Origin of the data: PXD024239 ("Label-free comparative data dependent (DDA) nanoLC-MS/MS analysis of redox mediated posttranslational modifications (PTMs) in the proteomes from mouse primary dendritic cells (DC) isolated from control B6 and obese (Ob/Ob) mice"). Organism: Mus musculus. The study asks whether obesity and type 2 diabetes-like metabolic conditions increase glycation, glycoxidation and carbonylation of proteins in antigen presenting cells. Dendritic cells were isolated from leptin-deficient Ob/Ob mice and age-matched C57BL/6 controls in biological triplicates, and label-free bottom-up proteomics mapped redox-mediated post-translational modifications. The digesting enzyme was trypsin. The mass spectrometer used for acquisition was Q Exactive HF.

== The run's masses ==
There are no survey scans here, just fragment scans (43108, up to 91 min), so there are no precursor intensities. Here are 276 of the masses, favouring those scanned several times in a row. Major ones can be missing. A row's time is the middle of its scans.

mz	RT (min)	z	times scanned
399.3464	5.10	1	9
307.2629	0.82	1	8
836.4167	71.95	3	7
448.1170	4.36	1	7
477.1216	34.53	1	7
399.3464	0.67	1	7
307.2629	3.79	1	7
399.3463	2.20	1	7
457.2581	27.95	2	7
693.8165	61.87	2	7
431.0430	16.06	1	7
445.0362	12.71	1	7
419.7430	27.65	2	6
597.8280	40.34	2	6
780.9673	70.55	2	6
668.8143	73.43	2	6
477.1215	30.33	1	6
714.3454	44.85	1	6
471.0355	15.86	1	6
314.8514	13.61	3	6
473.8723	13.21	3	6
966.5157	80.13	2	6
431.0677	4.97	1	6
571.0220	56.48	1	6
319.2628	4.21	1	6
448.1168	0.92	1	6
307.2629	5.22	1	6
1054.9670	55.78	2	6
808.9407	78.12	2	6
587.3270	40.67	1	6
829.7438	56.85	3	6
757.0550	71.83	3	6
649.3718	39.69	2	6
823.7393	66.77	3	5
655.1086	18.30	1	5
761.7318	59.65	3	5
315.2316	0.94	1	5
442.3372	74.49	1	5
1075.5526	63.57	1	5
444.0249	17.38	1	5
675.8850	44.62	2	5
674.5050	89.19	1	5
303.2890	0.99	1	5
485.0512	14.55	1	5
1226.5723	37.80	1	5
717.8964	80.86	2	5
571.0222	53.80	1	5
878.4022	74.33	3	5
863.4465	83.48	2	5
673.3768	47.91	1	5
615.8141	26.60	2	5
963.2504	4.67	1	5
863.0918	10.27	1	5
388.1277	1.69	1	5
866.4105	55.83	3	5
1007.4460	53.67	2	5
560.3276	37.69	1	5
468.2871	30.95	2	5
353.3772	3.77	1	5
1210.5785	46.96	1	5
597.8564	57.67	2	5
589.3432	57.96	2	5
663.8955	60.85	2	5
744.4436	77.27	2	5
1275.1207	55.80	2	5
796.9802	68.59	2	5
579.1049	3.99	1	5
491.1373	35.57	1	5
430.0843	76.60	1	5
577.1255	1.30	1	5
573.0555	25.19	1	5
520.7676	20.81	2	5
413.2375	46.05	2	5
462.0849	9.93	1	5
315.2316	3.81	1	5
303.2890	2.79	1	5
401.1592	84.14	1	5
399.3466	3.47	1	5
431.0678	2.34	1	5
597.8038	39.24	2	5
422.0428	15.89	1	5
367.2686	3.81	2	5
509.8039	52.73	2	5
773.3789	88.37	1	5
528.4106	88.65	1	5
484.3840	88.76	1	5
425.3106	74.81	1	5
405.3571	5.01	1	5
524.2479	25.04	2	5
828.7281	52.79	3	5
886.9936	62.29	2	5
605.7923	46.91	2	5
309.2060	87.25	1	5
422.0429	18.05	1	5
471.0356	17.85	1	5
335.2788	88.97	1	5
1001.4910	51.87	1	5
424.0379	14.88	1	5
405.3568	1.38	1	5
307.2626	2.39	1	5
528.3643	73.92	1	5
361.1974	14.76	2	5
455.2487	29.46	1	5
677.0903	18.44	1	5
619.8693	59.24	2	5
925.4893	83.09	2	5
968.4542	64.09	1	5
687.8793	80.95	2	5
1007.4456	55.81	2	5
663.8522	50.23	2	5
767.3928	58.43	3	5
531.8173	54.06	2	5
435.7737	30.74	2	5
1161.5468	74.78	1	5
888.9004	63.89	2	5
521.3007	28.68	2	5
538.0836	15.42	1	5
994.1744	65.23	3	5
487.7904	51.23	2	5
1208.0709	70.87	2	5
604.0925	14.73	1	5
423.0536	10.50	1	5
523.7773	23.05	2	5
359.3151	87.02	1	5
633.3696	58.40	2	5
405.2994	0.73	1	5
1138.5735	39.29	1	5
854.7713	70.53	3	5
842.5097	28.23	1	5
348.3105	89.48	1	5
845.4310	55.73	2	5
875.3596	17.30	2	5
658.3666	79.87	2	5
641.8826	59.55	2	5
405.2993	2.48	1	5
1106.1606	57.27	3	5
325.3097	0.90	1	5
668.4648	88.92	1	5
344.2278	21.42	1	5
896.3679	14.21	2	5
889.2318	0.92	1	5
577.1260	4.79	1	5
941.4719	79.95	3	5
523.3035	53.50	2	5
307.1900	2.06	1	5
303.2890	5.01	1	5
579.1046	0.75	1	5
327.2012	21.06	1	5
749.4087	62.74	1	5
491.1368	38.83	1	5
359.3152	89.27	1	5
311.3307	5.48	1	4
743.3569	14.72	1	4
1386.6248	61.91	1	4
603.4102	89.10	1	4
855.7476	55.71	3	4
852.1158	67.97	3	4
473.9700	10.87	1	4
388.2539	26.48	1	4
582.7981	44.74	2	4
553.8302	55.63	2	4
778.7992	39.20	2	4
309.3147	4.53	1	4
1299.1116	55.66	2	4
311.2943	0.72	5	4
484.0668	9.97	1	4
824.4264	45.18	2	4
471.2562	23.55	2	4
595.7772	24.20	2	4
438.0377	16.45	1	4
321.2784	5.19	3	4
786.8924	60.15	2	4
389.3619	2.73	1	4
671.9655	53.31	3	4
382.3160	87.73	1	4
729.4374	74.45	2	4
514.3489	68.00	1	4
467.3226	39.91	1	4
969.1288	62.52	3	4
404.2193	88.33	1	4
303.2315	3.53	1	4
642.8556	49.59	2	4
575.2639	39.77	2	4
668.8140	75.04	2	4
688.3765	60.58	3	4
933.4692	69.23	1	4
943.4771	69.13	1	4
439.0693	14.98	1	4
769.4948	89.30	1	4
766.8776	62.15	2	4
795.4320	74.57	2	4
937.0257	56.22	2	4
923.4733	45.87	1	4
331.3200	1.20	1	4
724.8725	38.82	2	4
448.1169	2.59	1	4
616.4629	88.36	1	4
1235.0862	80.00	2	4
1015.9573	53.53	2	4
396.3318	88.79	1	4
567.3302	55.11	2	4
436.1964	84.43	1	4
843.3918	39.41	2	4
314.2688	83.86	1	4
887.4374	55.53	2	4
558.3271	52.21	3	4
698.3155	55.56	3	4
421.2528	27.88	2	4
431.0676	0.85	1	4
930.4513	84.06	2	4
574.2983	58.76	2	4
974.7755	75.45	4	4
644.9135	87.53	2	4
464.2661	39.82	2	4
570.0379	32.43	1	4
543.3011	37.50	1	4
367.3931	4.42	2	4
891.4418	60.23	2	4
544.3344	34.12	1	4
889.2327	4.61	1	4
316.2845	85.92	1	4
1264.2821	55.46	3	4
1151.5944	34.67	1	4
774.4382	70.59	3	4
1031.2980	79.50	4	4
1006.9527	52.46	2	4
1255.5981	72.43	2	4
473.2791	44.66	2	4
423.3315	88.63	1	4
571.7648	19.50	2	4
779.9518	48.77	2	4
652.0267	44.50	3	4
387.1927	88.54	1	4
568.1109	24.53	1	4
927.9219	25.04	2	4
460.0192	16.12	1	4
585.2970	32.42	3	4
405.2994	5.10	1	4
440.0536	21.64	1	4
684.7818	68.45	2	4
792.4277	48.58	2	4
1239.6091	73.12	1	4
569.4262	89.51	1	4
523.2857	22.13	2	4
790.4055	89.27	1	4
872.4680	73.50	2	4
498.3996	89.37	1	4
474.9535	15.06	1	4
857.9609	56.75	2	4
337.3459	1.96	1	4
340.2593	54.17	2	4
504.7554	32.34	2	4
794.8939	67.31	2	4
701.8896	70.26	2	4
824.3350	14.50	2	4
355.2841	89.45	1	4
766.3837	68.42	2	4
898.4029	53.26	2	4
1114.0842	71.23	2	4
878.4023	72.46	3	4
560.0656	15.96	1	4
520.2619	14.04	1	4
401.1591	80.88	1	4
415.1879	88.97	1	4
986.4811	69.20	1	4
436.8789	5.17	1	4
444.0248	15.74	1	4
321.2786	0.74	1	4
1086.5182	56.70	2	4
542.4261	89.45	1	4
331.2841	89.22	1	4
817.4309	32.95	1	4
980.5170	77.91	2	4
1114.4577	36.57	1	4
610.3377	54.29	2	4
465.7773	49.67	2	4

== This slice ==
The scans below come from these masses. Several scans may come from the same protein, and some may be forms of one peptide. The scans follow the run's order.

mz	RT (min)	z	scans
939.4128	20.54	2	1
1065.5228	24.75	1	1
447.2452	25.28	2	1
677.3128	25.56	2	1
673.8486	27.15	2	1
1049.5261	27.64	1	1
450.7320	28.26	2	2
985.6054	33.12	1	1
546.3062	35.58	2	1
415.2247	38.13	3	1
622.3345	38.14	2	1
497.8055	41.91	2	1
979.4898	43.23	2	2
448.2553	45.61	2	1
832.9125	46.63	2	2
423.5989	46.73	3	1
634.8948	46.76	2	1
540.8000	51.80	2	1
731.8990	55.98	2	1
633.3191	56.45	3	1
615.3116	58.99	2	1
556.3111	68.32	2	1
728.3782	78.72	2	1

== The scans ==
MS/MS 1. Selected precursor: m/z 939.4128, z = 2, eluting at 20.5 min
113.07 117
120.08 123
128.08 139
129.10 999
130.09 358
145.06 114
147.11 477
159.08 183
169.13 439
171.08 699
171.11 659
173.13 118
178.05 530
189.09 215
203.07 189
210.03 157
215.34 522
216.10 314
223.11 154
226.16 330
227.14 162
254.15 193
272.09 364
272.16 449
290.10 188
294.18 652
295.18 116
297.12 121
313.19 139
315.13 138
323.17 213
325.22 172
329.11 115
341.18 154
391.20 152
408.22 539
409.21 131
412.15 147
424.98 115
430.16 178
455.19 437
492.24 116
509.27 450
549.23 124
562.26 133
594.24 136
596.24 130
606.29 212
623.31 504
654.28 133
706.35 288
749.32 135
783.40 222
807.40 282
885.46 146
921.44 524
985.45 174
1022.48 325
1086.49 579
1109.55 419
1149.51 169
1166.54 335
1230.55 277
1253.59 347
Matched peaks: y1 +K = 147.11, y2 +F = 294.18, y3 +N = 408.22, y4 +T = 509.27, y5 +N = 623.31, y8 +NTM(ox) = 985.45, y9 +T = 1086.49, y11 +GS = 1230.55, b2 +LG = 171.11, b3 +T = 272.16, y1-H2O = 129.10, y1-NH3 = 130.09, y3-NH3 = 391.20, y4-NH3 = 492.24, y5-NH3 = 606.29, y6-CH4SO = 706.35, y7-CH4SO = 807.40, y8-CH4SO = 921.44, y11-CH4SO = 1166.54, b3-H2O = 254.15, b4-H2O = 341.18, int SSD-H2O = 272.09, int SSD = 290.10, Imm-F = 120.08
First choice: LGTSSDSGSTNTM(ox)NTNFK
Match confidence: 99%
Source protein: Nuclear pore complex protein Nup153 (Nup153, E9Q3G8)

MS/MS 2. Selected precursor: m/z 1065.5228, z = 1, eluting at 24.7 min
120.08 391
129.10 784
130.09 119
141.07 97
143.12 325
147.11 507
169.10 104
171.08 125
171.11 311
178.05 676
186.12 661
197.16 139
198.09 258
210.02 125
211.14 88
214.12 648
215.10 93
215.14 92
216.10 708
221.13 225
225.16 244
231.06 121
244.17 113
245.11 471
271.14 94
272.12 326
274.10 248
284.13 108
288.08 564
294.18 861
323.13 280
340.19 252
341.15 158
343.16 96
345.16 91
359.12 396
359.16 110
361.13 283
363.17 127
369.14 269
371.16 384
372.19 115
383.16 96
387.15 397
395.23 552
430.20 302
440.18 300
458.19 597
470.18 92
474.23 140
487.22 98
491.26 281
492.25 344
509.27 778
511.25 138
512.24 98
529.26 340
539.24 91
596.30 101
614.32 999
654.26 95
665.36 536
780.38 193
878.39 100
Matched peaks: y1 +K = 147.11, y2 +F = 294.18, y3 +T = 395.23, y4 +N = 509.27, y6 +GV = 665.36, y7 +D = 780.38, b2 +AV = 171.11, b5 +DDG = 458.19, y1-H2O = 129.10, y4-H2O = 491.26, y8-NH3 = 878.39, b5-H2O = 440.18, b6-H2O = 539.24, b7-NH3 = 654.26, a2 = 143.12, a5 = 430.20, int GVN = 271.14, int DGV = 272.12, int DDG = 288.08, int NTF-H2O = 345.16, int NTF = 363.17, int GVNT = 372.19, int VDDG = 387.15, Imm-F = 120.08
First choice: AVDDGVNTFK
Match confidence: 99%
Source protein: T-complex protein 1 subunit theta (Cct8, P42932)

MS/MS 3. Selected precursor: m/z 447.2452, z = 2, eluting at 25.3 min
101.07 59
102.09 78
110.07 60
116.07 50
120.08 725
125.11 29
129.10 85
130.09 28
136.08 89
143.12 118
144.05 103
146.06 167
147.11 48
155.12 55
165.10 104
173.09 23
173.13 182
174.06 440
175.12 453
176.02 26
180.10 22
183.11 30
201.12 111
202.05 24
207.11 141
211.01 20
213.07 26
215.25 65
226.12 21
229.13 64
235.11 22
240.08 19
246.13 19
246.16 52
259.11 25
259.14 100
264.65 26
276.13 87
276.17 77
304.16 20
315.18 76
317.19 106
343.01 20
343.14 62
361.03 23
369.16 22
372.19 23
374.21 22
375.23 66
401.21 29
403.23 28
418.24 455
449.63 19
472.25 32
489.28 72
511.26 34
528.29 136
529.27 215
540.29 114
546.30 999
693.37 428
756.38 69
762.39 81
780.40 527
Matched peaks: y1 +R = 175.12, y2 +A = 246.16, y3 +A = 317.19, y4 +T = 418.24, y5 +Q = 546.30, y6 +F = 693.37, y7 +S = 780.40, b2 +LS = 201.12, y2-NH3 = 229.13, y4-NH3 = 401.21, y5-H2O = 528.29, y5-NH3 = 529.27, y5-H2O^2 = 264.65, y7-H2O = 762.39, b2-H2O = 183.11, a2 = 173.13, int TA = 173.09, int SF-CO = 207.11, int SF = 235.11, int FQ = 276.13, int QTAA = 372.19, Imm-Q = 101.07, Imm-F = 120.08
First choice: LSFQTAAR
Match confidence: 99%
Source protein: UDP-glucose:glycoprotein glucosyltransferase 1 (Uggt1, Q6P5E4)

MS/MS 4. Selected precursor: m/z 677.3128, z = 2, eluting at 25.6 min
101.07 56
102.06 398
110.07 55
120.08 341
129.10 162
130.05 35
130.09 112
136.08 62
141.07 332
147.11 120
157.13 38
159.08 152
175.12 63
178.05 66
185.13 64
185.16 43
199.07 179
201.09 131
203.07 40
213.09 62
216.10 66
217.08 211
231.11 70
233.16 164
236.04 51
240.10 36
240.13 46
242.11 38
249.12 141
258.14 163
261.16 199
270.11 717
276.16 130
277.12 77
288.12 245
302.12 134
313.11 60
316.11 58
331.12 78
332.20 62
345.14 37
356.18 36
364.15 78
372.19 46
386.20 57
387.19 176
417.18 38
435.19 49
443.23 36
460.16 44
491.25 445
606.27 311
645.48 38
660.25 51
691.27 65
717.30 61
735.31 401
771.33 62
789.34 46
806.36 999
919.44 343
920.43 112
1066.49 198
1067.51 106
Matched peaks: y1 +K = 147.11, y2 +E = 276.16, y4 +SQ = 491.25, y5 +D = 606.27, y6 +E = 735.31, y7 +A = 806.36, y8 +L = 919.44, y9 +F = 1066.49, b2 +AS = 159.08, b3 +E = 288.12, b4 +F = 435.19, y1-H2O = 129.10, y1-NH3 = 130.09, y2-H2O = 258.14, y3-H2O = 386.20, y3-NH3 = 387.19, y6-H2O = 717.30, y7-NH3 = 789.34, b2-H2O = 141.07, b3-H2O = 270.11, b4-H2O = 417.18, int LA-CO = 157.13, int LA = 185.13, int SE-H2O = 199.07, int AE = 201.09, int DS = 203.07, int SQ = 216.10, int SE = 217.08, int FL-CO = 233.16, int EF-CO = 249.12, int FL = 261.16, int EF = 277.12, int DSQ-H2O = 313.11, int AED = 316.11, int DSQ = 331.12, int FLA = 332.20, int SQE = 345.14, int SEF = 364.15, int EDSQ = 460.16, Imm-Q = 101.07, Imm-E = 102.06, Imm-F = 120.08
First choice: ASEFLAEDSQEK
Match confidence: 99%
Source protein: UDP-glucose:glycoprotein glucosyltransferase 1 (Uggt1, Q6P5E4)

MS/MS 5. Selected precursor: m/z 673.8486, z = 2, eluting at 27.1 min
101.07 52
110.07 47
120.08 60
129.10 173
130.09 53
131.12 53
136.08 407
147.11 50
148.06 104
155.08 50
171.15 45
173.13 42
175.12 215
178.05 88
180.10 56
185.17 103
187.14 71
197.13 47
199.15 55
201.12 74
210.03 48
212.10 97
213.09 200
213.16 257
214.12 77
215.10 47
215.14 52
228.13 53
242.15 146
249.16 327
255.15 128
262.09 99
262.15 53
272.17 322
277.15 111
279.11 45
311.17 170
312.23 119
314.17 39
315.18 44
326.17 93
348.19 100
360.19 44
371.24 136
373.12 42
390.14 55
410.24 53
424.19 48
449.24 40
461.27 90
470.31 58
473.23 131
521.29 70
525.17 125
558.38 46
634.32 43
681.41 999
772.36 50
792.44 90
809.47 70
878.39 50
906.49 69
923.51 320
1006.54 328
Matched peaks: y1 +R = 175.12, y2 +P = 272.17, y3 +V = 371.24, y4 +V = 470.31, y6 +PN = 681.41, y7 +Q = 809.47, y8 +N = 923.51, b2 +YI = 277.15, b3 +M(ox) = 424.19, y2-NH3 = 255.15, y7-NH3 = 792.44, y8-NH3 = 906.49, y9-CH4SO = 1006.54, b3-CH4SO = 360.19, a2 = 249.16, int VV-CO = 171.15, int VP = 197.13, int VV = 199.15, int PN = 212.10, int NV = 214.12, int M(ox)N = 262.09, int PNV = 311.17, int M(ox)NQ = 390.14, int PNVV = 410.24, Imm-Q = 101.07, Imm-Y = 136.08
First choice: YIM(ox)NQPNVVPR
Match confidence: 99%
Source protein: UDP-glucose:glycoprotein glucosyltransferase 1 (Uggt1, Q6P5E4)

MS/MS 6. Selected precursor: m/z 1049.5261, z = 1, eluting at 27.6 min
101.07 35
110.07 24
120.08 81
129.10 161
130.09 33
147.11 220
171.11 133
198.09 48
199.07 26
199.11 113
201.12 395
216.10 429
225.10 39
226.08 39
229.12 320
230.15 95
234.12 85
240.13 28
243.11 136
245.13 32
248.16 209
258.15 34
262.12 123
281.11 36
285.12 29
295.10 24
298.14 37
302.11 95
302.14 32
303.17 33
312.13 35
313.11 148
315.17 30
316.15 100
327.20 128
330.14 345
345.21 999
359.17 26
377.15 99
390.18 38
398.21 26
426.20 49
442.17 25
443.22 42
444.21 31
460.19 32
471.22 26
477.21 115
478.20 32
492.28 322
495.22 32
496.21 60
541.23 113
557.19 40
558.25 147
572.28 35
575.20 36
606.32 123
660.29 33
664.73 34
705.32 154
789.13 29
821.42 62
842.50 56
Matched peaks: y1 +K = 147.11, y2 +T = 248.16, y3 +P = 345.21, y4 +F = 492.28, y5 +N = 606.32, y7 +SQ = 821.42, b2 +DI = 229.12, b3 +S = 316.15, b4 +Q = 444.21, b5 +N = 558.25, b6 +F = 705.32, y1-H2O = 129.10, y2-H2O = 230.15, y3-H2O = 327.20, b4-H2O = 426.20, b5-NH3 = 541.23, a2 = 201.12, int PT-CO = 171.11, int SQ-H2O = 198.09, int PT = 199.11, int SQ = 216.10, int NF-CO = 234.12, int QN = 243.11, int FP = 245.13, int NF = 262.12, int SQN-H2O = 312.13, int SQN = 330.14, int NFP = 359.17, int QNF = 390.18, int ISQN = 443.22, int SQNF = 477.21, Imm-Q = 101.07, Imm-F = 120.08
First choice: DISQNFPTK
Match confidence: 99%
Source protein: UDP-glucose:glycoprotein glucosyltransferase 1 (Uggt1, Q6P5E4)

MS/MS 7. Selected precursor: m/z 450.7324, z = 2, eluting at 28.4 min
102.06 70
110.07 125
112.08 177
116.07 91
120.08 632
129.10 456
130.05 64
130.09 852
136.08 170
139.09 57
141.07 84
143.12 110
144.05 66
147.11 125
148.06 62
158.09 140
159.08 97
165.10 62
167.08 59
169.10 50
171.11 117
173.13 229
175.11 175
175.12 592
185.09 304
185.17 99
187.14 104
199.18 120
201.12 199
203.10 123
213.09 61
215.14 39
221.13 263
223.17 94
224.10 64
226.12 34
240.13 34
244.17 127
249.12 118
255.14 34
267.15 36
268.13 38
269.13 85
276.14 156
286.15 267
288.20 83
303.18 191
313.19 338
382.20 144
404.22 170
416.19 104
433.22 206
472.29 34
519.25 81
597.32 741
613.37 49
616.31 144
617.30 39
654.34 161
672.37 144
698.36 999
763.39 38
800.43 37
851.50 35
Matched peaks: y1 +R = 175.12, y2 +Q = 303.18, y4 +FF = 597.32, y5 +T = 698.36, b2 +TT = 203.10, y1-NH3 = 158.09, y2-NH3 = 286.15, y3-NH3 = 433.22, b2-H2O = 185.09, a2 = 175.11, int TF-CO = 221.13, int TF = 249.12, int FQ = 276.14, Imm-F = 120.08
First choice: TTTFFQR
Match confidence: 90%
Source protein: UDP-glucose:glycoprotein glucosyltransferase 1 (Uggt1, Q6P5E4)

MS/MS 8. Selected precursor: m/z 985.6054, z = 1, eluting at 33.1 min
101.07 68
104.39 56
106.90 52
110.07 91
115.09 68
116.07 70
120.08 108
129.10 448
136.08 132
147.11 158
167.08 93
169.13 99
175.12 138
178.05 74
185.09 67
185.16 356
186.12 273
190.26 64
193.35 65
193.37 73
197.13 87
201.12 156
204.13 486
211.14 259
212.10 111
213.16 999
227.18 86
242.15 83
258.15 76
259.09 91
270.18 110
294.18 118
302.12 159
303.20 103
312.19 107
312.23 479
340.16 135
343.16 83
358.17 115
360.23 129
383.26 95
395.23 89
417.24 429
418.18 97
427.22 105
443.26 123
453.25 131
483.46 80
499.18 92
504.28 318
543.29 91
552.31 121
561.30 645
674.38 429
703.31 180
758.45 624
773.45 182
Matched peaks: y1 +K = 147.11, y2 +G = 204.13, y3 +V = 303.20, y4 +G = 360.23, y5 +G = 417.24, y6 +S = 504.28, y7 +G = 561.30, y8 +L = 674.38, y9 +V = 773.45, b2 +LV = 213.16, b3 +V = 312.23, y1-H2O = 129.10, y2-H2O = 186.12, y7-H2O = 543.29, a2 = 185.16, int LGS = 258.15, int VLG = 270.18
First choice: LVVLGSGGVGK
Match confidence: 50%
Other candidates: LVVIGSGGVGK (prob. 50%)
The I/L forms fit the peaks equally well.
Source protein: Ras-related protein Rap-1A (Rap1a, P62835) (or a close relative)

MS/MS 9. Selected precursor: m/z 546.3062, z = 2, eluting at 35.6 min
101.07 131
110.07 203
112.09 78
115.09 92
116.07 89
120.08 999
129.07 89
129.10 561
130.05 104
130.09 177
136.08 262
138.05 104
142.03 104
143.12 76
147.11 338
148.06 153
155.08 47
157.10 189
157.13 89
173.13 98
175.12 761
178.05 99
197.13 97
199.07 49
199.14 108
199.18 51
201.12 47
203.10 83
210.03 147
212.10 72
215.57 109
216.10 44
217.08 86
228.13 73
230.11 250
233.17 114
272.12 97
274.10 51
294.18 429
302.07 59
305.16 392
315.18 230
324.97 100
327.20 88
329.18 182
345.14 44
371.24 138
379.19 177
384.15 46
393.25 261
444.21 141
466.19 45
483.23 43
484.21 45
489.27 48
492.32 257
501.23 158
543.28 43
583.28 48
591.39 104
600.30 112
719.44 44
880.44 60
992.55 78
Matched peaks: y1 +K = 147.11, y2 +F = 294.18, y3 +V = 393.25, y4 +V = 492.32, y5 +V = 591.39, y6 +Q = 719.44, y9 +GDT = 992.55, b2 +VG = 157.10, b3 +D = 272.12, b5 +TQ = 501.23, b6 +V = 600.30, y1-NH3 = 130.09, b5-H2O = 483.23, b5-NH3 = 484.21, b6-NH3 = 583.28, a2 = 129.10, int DT-H2O = 199.07, int VV = 199.14, int TQ-H2O = 212.10, int DT = 217.08, int QV = 228.13, int TQ = 230.11, int GDT = 274.10, int QVV = 327.20, int TQV = 329.18, int DTQ = 345.14, int DTQV = 444.21, Imm-Q = 101.07, Imm-F = 120.08
First choice: VGDTQVVVFK
Match confidence: 99%
Source protein: T-complex protein 1 subunit theta (Cct8, P42932)

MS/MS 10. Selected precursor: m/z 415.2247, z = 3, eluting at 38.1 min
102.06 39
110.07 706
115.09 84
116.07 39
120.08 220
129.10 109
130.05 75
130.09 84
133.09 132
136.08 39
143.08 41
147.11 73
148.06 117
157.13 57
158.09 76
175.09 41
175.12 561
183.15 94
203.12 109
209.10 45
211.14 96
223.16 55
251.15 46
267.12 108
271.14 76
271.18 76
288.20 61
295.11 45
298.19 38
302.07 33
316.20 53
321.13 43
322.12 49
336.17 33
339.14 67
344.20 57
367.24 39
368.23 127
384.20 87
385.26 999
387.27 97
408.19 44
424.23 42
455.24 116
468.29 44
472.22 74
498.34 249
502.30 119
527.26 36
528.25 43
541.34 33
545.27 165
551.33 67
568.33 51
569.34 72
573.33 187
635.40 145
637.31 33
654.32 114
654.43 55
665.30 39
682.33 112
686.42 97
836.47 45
Matched peaks: y1 +R = 175.12, y2 +L = 288.20, y3 +P = 385.26, y4 +I = 498.34, y5 +H = 635.40, y7 +SN = 836.47, b2 +M(ox)F = 295.11, b3 +L = 408.19, y1-NH3 = 158.09, y2-NH3 = 271.18, y3-H2O = 367.24, y3-NH3 = 368.23, b3-CH4SO = 344.20, b5-CH4SO = 545.27, b6-CH4SO = 682.33, a2 = 267.12, int IP-CO = 183.15, int IP = 211.14, int HI-CO = 223.16, int HI = 251.15, int SNH-H2O = 321.13, int SNH = 339.14, Imm-H = 110.07, Imm-F = 120.08
First choice: M(ox)FLSNHIPLR
Match confidence: 99%
Source protein: UDP-glucose:glycoprotein glucosyltransferase 1 (Uggt1, Q6P5E4)

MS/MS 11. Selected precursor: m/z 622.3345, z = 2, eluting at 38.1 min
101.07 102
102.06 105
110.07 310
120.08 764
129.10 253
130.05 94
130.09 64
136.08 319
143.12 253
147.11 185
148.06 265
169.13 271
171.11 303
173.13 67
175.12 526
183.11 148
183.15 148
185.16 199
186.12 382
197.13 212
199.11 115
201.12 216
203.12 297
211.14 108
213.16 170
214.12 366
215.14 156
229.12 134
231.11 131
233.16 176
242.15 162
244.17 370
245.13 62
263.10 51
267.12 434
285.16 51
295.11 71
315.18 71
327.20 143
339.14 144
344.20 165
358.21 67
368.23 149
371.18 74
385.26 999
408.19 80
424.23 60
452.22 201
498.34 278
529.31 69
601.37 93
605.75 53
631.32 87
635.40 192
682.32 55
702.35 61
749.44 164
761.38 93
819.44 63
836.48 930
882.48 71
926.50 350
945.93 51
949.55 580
Same neutral mass as scan 10, at another charge and at about the same time. Recurring here: scan 10's b2, b3, y1, y3, y4, y5 and y7.
Matched peaks: y1 +R = 175.12, y3 +PL = 385.26, y4 +I = 498.34, y5 +H = 635.40, y6 +N = 749.44, y7 +S = 836.48, y8 +L = 949.55, b2 +M(ox)F = 295.11, b3 +L = 408.19, y3-NH3 = 368.23, y7-NH3 = 819.44, b2-CH4SO = 231.11, b3-CH4SO = 344.20, a2 = 267.12, int LS-CO = 173.13, int LS-H2O = 183.11, int IP-CO = 183.15, int LS = 201.12, int IP = 211.14, int SNH = 339.14, int LSNH = 452.22, Imm-H = 110.07, Imm-F = 120.08
First choice: M(ox)FLSNHIPLR
Match confidence: 99%
Source protein: UDP-glucose:glycoprotein glucosyltransferase 1 (Uggt1, Q6P5E4)

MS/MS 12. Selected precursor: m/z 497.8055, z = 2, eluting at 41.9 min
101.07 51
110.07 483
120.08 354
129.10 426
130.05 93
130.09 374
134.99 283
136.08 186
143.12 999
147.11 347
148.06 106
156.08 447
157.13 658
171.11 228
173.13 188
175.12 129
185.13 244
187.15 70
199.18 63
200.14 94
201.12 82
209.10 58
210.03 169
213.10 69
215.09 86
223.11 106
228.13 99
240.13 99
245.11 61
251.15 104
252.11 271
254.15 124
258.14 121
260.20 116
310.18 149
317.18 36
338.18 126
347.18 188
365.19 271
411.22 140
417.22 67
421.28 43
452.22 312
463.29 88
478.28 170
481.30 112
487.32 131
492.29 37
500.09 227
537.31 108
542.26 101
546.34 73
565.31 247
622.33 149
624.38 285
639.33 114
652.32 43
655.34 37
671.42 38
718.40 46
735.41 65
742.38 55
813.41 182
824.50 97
Matched peaks: y1 +K = 147.11, y2 +L = 260.20, y4 +NI = 487.32, y5 +H = 624.38, y7 +SL = 824.50, b2 +GL = 171.11, b3 +S = 258.14, b6 +LHN = 622.33, b7 +I = 735.41, y1-H2O = 129.10, y1-NH3 = 130.09, b3-H2O = 240.13, a2 = 143.12, int SLH = 338.18, int LHN = 365.19, int SLHN = 452.22, int LHNI = 478.28, Imm-H = 110.07
First choice: GLSLHNILK
Match confidence: 99%
Source protein: UDP-glucose:glycoprotein glucosyltransferase 1 (Uggt1, Q6P5E4)

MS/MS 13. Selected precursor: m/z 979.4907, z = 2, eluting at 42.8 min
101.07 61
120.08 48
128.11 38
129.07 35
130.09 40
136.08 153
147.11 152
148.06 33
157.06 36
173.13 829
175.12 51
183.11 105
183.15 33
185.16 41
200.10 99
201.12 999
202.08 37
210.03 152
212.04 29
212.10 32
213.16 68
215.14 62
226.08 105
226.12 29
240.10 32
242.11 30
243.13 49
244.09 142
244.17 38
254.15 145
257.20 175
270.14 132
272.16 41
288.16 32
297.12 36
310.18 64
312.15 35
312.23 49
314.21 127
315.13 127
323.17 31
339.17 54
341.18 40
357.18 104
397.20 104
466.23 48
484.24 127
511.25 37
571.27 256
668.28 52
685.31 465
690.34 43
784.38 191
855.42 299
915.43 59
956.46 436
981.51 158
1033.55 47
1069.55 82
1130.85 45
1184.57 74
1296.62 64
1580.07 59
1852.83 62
Matched peaks: y1 +K = 147.11, y2 +Y = 310.18, y3 +S = 397.20, y4 +S = 484.24, y5 +S = 571.27, y6 +N = 685.31, y7 +V = 784.38, y8 +A = 855.42, y9 +T = 956.46, y10 +I = 1069.55, y11 +D = 1184.57, b2 +TV = 201.12, b3 +L = 314.21, y1-NH3 = 130.09, y4-H2O = 466.23, y6-NH3 = 668.28, b2-H2O = 183.11, a2 = 173.13, int VL-CO = 185.16, int AQ = 200.10, int NS = 202.08, int VL = 213.16, int IT = 215.14, int QD = 244.09, int TAV-H2O = 254.15, int LSS-H2O = 270.14, int TAV = 272.16, int LSS = 288.16, int AQD = 315.13, int QDI = 357.18, Imm-Q = 101.07, Imm-Y = 136.08
First choice: TVLSSSAQDITAVNSSSYK
Match confidence: 99%
Source protein: Nuclear pore complex protein Nup153 (Nup153, E9Q3G8)

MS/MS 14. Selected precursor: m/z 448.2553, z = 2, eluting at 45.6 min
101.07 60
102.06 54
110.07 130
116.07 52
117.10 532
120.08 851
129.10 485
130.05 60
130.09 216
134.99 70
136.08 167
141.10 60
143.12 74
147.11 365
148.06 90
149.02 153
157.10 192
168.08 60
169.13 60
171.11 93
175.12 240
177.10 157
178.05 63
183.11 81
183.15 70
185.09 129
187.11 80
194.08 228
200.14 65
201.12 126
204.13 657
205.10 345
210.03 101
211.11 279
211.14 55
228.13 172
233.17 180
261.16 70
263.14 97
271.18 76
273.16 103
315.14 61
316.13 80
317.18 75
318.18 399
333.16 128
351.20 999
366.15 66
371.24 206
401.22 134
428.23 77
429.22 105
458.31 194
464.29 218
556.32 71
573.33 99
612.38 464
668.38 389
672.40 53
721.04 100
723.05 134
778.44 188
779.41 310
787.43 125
Matched peaks: y1 +K = 147.11, y2 +G = 204.13, y3 +F = 351.20, y4 +L = 464.29, y6 +GF = 668.38, b2 +VQ = 228.13, y1-H2O = 129.10, y1-NH3 = 130.09, y2-NH3 = 187.11, y7-NH3 = 779.41, b2-NH3 = 211.11, a2 = 200.14, int GFL = 318.18, int QGF = 333.16, Imm-Q = 101.07, Imm-F = 120.08
First choice: VQGFLFGK
Match confidence: 99%
Source protein: UDP-glucose:glycoprotein glucosyltransferase 1 (Uggt1, Q6P5E4)

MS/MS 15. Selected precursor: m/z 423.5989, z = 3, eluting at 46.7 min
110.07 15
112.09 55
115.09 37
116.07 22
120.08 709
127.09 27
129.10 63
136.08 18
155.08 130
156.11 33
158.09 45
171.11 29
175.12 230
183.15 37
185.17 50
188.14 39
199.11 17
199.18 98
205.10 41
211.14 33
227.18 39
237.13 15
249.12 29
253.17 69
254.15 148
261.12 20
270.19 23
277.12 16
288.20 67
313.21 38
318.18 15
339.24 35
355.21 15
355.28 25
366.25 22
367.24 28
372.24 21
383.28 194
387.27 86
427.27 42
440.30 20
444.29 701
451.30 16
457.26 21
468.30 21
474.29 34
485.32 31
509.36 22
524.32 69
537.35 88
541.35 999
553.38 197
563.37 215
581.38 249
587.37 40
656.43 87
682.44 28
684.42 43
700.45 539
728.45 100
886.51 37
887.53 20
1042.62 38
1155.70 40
Matched peaks: y1 +R = 175.12, y2 +I = 288.20, y3 +V = 387.27, y4 +G = 444.29, y5 +P = 541.35, y8 +PTF = 886.51, y9 +R = 1042.62, y10 +L = 1155.70, b2 +LL = 227.18, b3 +R = 383.28, b5 +PT = 581.38, b6 +F = 728.45, y1-NH3 = 158.09, y2-H2O = 270.19, y4-NH3 = 427.27, y5-NH3 = 524.32, b3-NH3 = 366.25, b5-H2O = 563.37, a2 = 199.18, a3 = 355.28, a5 = 553.38, a6 = 700.45, int PG-CO = 127.09, int PG = 155.08, int PT-CO = 171.11, int PT = 199.11, int TF = 249.12, int PGV = 254.15, int RPT = 355.21, Imm-R-NH3 = 112.09, Imm-F = 120.08
First choice: LLRPTFPGVIR
Match confidence: 99%
Source protein: UDP-glucose:glycoprotein glucosyltransferase 1 (Uggt1, Q6P5E4)

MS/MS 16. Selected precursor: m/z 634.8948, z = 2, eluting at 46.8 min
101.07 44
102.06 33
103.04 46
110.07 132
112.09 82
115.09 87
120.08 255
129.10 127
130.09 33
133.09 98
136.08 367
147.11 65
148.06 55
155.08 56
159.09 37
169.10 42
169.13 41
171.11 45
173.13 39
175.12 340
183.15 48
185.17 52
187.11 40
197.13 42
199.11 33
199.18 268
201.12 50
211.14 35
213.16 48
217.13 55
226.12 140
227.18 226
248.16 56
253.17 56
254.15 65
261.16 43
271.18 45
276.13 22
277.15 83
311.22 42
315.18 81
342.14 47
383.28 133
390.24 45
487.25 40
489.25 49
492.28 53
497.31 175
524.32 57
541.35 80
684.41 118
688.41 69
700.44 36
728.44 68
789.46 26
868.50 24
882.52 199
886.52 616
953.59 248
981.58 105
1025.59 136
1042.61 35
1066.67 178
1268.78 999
Same neutral mass as scan 15, in a different charge state and at about the same time. Recurring here: that scan's b2, b3, b6, y1, y5, y8 and y9.
Matched peaks: y1 +R = 175.12, y5 = 541.35, y5^2 = 271.18, y6 +F = 688.41, y7 +T = 789.46, y8 +P = 886.52, y9 +R = 1042.61, b2 +LL = 227.18, b3 +R = 383.28, b6 +PTF = 728.44, b8 +PG = 882.52, b9 +V = 981.58, y5-NH3 = 524.32, y8-H2O = 868.50, y9-NH3 = 1025.59, a2 = 199.18, a9 = 953.59, prec = 1268.78, int PGV = 254.15, Imm-R-NH3 = 112.09, Imm-F = 120.08
First choice: LLRPTFPGVIR
Match confidence: 99%
Source protein: UDP-glucose:glycoprotein glucosyltransferase 1 (Uggt1, Q6P5E4)

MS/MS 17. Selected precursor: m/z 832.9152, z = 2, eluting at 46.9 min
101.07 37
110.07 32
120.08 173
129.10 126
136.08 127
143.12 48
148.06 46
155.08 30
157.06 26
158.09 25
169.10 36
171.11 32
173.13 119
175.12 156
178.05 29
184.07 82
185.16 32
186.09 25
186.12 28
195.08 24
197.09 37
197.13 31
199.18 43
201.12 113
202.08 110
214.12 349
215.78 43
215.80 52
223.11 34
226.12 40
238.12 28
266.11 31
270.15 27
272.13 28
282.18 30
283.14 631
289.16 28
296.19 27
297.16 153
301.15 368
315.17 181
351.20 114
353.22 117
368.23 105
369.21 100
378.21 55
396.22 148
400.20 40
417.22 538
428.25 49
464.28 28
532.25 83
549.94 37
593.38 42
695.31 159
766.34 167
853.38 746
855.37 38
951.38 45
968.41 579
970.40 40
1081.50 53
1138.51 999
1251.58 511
Matched peaks: y1 +R = 175.12, y2 +N = 289.16, y3 +Q = 417.22, y4 +D = 532.25, y5 +Y = 695.31, y6 +A = 766.34, y7 +S = 853.38, y8 +D = 968.41, y9 +I = 1081.50, y10 +G = 1138.51, y11 +L = 1251.58, b2 +VN = 214.12, b3 +S = 301.15, y1-NH3 = 158.09, y3-NH3 = 400.20, y8-NH3 = 951.38, b2-NH3 = 197.09, b3-H2O = 283.14, b4-H2O = 396.22, a2 = 186.12, int LG-CO = 143.12, int LG = 171.11, int SI-CO = 173.13, int NS-H2O = 184.07, int SI = 201.12, int NS = 202.08, int NSI-H2O = 297.16, int NSI = 315.17, int NSIL = 428.25, Imm-Q = 101.07, Imm-Y = 136.08
First choice: VNSILGIDSAYDQNR
Match confidence: 99%
Source protein: UDP-glucose:glycoprotein glucosyltransferase 1 (Uggt1, Q6P5E4)

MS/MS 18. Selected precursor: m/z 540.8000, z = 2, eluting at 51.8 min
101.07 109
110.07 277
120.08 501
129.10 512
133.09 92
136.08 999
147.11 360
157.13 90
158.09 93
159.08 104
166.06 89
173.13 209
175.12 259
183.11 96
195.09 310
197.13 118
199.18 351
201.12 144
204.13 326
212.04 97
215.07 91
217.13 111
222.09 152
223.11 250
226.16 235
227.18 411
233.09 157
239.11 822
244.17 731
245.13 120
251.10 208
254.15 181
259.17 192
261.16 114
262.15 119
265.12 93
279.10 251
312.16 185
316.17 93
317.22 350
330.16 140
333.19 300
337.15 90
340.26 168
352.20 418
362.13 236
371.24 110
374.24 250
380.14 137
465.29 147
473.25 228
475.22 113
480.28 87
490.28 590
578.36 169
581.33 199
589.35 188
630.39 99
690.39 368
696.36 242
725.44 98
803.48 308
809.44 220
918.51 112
Matched peaks: y1 +K = 147.11, y2 +G = 204.13, y3 +L = 317.22, y4 +Y = 480.28, y5 +T = 581.33, y6 +D = 696.36, y7 +L = 809.44, b2 +AS = 159.08, y1-H2O = 129.10, b3-H2O = 254.15, a3 = 244.17, int LDT-H2O = 312.16, int LDT = 330.16, int DTY-H2O = 362.13, int DTY = 380.14, Imm-Y = 136.08
First choice: ASILDTYLGK
Match confidence: 99%
Source protein: T-complex protein 1 subunit theta (Cct8, P42932)

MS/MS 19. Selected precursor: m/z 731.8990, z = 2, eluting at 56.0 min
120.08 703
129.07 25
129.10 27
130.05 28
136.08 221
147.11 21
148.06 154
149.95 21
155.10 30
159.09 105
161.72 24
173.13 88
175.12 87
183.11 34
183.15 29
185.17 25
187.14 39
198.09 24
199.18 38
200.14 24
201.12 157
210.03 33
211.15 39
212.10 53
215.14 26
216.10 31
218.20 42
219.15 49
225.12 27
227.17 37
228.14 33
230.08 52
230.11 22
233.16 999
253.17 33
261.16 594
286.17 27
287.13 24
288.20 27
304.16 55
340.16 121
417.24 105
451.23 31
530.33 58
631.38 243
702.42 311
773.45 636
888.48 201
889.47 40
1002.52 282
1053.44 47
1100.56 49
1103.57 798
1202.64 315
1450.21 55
Matched peaks: y1 +E = 148.06, y2 +R = 304.16, y3 +L = 417.24, y4 +I = 530.33, y5 +T = 631.38, y6 +A = 702.42, y7 +A = 773.45, y8 +D = 888.48, y9 +N = 1002.52, y10 +T = 1103.57, y11 +V = 1202.64, b2 +LF = 261.16, y1-H2O = 130.05, y2-NH3 = 287.13, a2 = 233.16, int VT-CO = 173.13, int VT-H2O = 183.11, int TI-CO = 187.14, int TN-H2O = 198.09, int IL-CO = 199.18, int VT = 201.12, int TI = 215.14, int TN = 216.10, int IL = 227.17, int ND = 230.08, Imm-F = 120.08
First choice: LFVTNDAATILRE
Match confidence: 99%
Source protein: T-complex protein 1 subunit theta (Cct8, P42932)

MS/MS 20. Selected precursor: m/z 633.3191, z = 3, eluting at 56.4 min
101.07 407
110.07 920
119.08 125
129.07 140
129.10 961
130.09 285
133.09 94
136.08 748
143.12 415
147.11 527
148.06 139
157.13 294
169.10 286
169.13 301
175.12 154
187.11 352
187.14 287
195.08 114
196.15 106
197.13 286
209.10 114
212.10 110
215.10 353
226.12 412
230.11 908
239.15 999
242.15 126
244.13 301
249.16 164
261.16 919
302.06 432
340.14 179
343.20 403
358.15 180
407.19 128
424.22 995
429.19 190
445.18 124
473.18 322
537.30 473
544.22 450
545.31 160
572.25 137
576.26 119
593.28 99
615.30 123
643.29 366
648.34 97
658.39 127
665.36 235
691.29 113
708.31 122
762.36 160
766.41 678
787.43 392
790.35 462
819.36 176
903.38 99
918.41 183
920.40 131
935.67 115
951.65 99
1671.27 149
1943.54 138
Matched peaks: y1 +K = 147.11, y2 +N = 261.16, y3 +Y = 424.22, y4 +I = 537.30, y5 +Q = 665.36, y6 +T = 766.41, b2 +VD = 215.10, b5 +GYH = 572.25, b6 +A = 643.29, b7 +F = 790.35, b8 +Q = 918.41, y1-H2O = 129.10, y1-NH3 = 130.09, y3-NH3 = 407.19, y5-NH3 = 648.34, a2 = 187.11, a3 = 244.13, a7 = 762.36, int HA = 209.10, int QT-H2O = 212.10, int QT = 230.11, int QI = 242.15, int QTL = 343.20, int GYH = 358.15, int GYHA = 429.19, int DGYH = 473.18, Imm-Q = 101.07, Imm-H = 110.07, Imm-Y = 136.08
First choice: VDGYHAFQTLTQIYNK
Match confidence: 99%
Source protein: UDP-glucose:glycoprotein glucosyltransferase 1 (Uggt1, Q6P5E4)

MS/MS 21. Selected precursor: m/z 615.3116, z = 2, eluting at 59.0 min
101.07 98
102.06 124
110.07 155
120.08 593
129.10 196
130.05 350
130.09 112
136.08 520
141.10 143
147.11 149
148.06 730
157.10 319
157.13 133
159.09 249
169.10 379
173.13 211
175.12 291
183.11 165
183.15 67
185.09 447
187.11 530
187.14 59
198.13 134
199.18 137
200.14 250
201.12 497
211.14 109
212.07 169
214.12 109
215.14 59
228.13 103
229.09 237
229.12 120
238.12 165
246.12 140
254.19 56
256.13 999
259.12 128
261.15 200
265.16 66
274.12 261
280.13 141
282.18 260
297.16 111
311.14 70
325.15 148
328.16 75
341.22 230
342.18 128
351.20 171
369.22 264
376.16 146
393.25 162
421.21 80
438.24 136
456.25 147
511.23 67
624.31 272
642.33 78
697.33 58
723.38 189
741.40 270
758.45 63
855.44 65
Matched peaks: y1 +E = 148.06, y2 +L = 261.15, b2 +SP = 185.09, b3 +A = 256.13, b4 +I = 369.22, b5 +S = 456.25, b6 +W = 642.33, b7 +V = 741.40, b8 +N = 855.44, y1-H2O = 130.05, b3-H2O = 238.12, b4-H2O = 351.20, b5-H2O = 438.24, b6-H2O = 624.31, b7-H2O = 723.38, a2 = 157.10, a3 = 228.13, a4 = 341.22, int PAI = 282.18, int VNN = 328.16, int NNL = 342.18, Imm-E = 102.06, Imm-W = 159.09
First choice: SPAISWVNNLE
Match confidence: 99%
Source protein: UDP-glucose:glycoprotein glucosyltransferase 1 (Uggt1, Q6P5E4)

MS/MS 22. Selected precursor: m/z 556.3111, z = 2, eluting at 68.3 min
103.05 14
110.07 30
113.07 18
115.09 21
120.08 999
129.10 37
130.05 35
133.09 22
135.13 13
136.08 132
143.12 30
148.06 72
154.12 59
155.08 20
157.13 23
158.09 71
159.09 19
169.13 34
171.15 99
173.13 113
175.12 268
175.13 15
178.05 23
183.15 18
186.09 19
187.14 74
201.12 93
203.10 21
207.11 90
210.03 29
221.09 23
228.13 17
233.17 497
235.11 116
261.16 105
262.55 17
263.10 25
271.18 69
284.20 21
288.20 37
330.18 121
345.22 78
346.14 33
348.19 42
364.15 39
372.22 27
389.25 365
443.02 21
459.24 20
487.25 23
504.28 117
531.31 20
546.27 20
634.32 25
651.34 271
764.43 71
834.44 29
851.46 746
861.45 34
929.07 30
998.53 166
Matched peaks: y1 +R = 175.12, y2 +L = 288.20, y3 +T = 389.25, y4 +D = 504.28, y5 +F = 651.34, y6 +L = 764.43, y7 +S = 851.46, y8 +F = 998.53, b2 +IF = 261.16, b3 +S = 348.19, y1-NH3 = 158.09, y2-NH3 = 271.18, y3-NH3 = 372.22, y4-NH3 = 487.25, y5-NH3 = 634.32, y7-NH3 = 834.44, b3-H2O = 330.18, a2 = 233.17, int SL-CO = 173.13, int SL = 201.12, int FS-CO = 207.11, int FS = 235.11, int FD = 263.10, int FDT-H2O = 346.14, int FDT = 364.15, Imm-F = 120.08
First choice: IFSLFDTLR
Match confidence: 99%
Source protein: UDP-glucose:glycoprotein glucosyltransferase 1 (Uggt1, Q6P5E4)

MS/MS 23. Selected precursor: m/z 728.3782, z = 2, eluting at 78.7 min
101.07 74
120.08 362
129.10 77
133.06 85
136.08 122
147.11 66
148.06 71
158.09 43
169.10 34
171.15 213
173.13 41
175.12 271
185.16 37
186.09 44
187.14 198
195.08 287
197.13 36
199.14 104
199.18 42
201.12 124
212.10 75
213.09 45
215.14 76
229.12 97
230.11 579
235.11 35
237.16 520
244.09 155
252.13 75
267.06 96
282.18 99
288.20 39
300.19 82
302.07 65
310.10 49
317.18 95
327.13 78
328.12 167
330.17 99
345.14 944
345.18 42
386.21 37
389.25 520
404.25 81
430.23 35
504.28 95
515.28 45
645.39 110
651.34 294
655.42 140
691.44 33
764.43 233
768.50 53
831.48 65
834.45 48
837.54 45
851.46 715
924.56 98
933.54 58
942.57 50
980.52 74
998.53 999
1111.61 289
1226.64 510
Compared with scan 22, the neutral mass is about 344.13 Da heavier. Recurring here: scan 22's y1, y2, y3, y4, y5, y6, y7 and y8.
Matched peaks: y1 +R = 175.12, y2 +L = 288.20, y3 +T = 389.25, y4 +D = 504.28, y5 +F = 651.34, y6 +L = 764.43, y7 +S = 851.46, y8 +F = 998.53, y9 +I = 1111.61, y10 +D = 1226.64, b2 +TQ = 230.11, b3 +D = 345.14, y1-NH3 = 158.09, y8-H2O = 980.52, b2-H2O = 212.10, b2-NH3 = 213.09, b3-H2O = 327.13, b3-NH3 = 328.12, int SL-CO = 173.13, int TL-CO = 187.14, int TL-H2O = 197.13, int SL = 201.12, int TL = 215.14, int DI = 229.12, int FS = 235.11, int QD = 244.09, Imm-Q = 101.07, Imm-F = 120.08
First choice: TQDIFSLFDTLR
Match confidence: 99%
Source protein: UDP-glucose:glycoprotein glucosyltransferase 1 (Uggt1, Q6P5E4)

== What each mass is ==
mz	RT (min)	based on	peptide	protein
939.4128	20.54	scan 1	LGTSSDSGSTNTM(ox)NTNFK	Nup153
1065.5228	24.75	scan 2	AVDDGVNTFK	Cct8
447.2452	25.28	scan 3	LSFQTAAR	Uggt1
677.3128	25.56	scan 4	ASEFLAEDSQEK	Uggt1
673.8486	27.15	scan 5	YIM(ox)NQPNVVPR	Uggt1
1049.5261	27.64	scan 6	DISQNFPTK	Uggt1
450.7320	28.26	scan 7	TTTFFQR	Uggt1
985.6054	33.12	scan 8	LVVLGSGGVGK (I or L uncertain)	Rap1a (or a close relative)
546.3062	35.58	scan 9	VGDTQVVVFK	Cct8
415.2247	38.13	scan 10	M(ox)FLSNHIPLR	Uggt1
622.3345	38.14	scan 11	M(ox)FLSNHIPLR	Uggt1
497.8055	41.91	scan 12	GLSLHNILK	Uggt1
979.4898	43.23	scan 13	TVLSSSAQDITAVNSSSYK	Nup153
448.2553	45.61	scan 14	VQGFLFGK	Uggt1
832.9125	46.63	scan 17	VNSILGIDSAYDQNR	Uggt1
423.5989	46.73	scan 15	LLRPTFPGVIR	Uggt1
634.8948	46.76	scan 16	LLRPTFPGVIR	Uggt1
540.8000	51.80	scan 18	ASILDTYLGK	Cct8
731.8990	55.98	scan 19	LFVTNDAATILRE	Cct8
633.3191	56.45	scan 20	VDGYHAFQTLTQIYNK	Uggt1
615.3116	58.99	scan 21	SPAISWVNNLE	Uggt1
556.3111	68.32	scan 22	IFSLFDTLR	Uggt1
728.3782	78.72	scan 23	TQDIFSLFDTLR	Uggt1

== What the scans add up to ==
- Scans 1 and 13: 2 peptides of Nuclear pore complex protein Nup153 (Nup153, E9Q3G8). These scans cover residues 565-583 and 923-940 of its 1462 residues.
- Scans 2, 9, 18 and 19: 4 peptides of T-complex protein 1 subunit theta (Cct8, P42932). These scans cover residues 63-75, 355-364, 391-400 and 495-504 of its 548 residues.
- Scans 3, 4, 5, 6, 7, 10, 11, 12, 14, 15, 16, 17, 20, 21, 22 and 23: 14 peptides of UDP-glucose:glycoprotein glucosyltransferase 1 (Uggt1, Q6P5E4). These scans cover residues 64-75, 282-289, 326-333, 348-356, 404-415, 431-439, 455-465, 480-490, 519-528, 562-577, 602-616, 662-668 and 684-694 of its 1551 residues.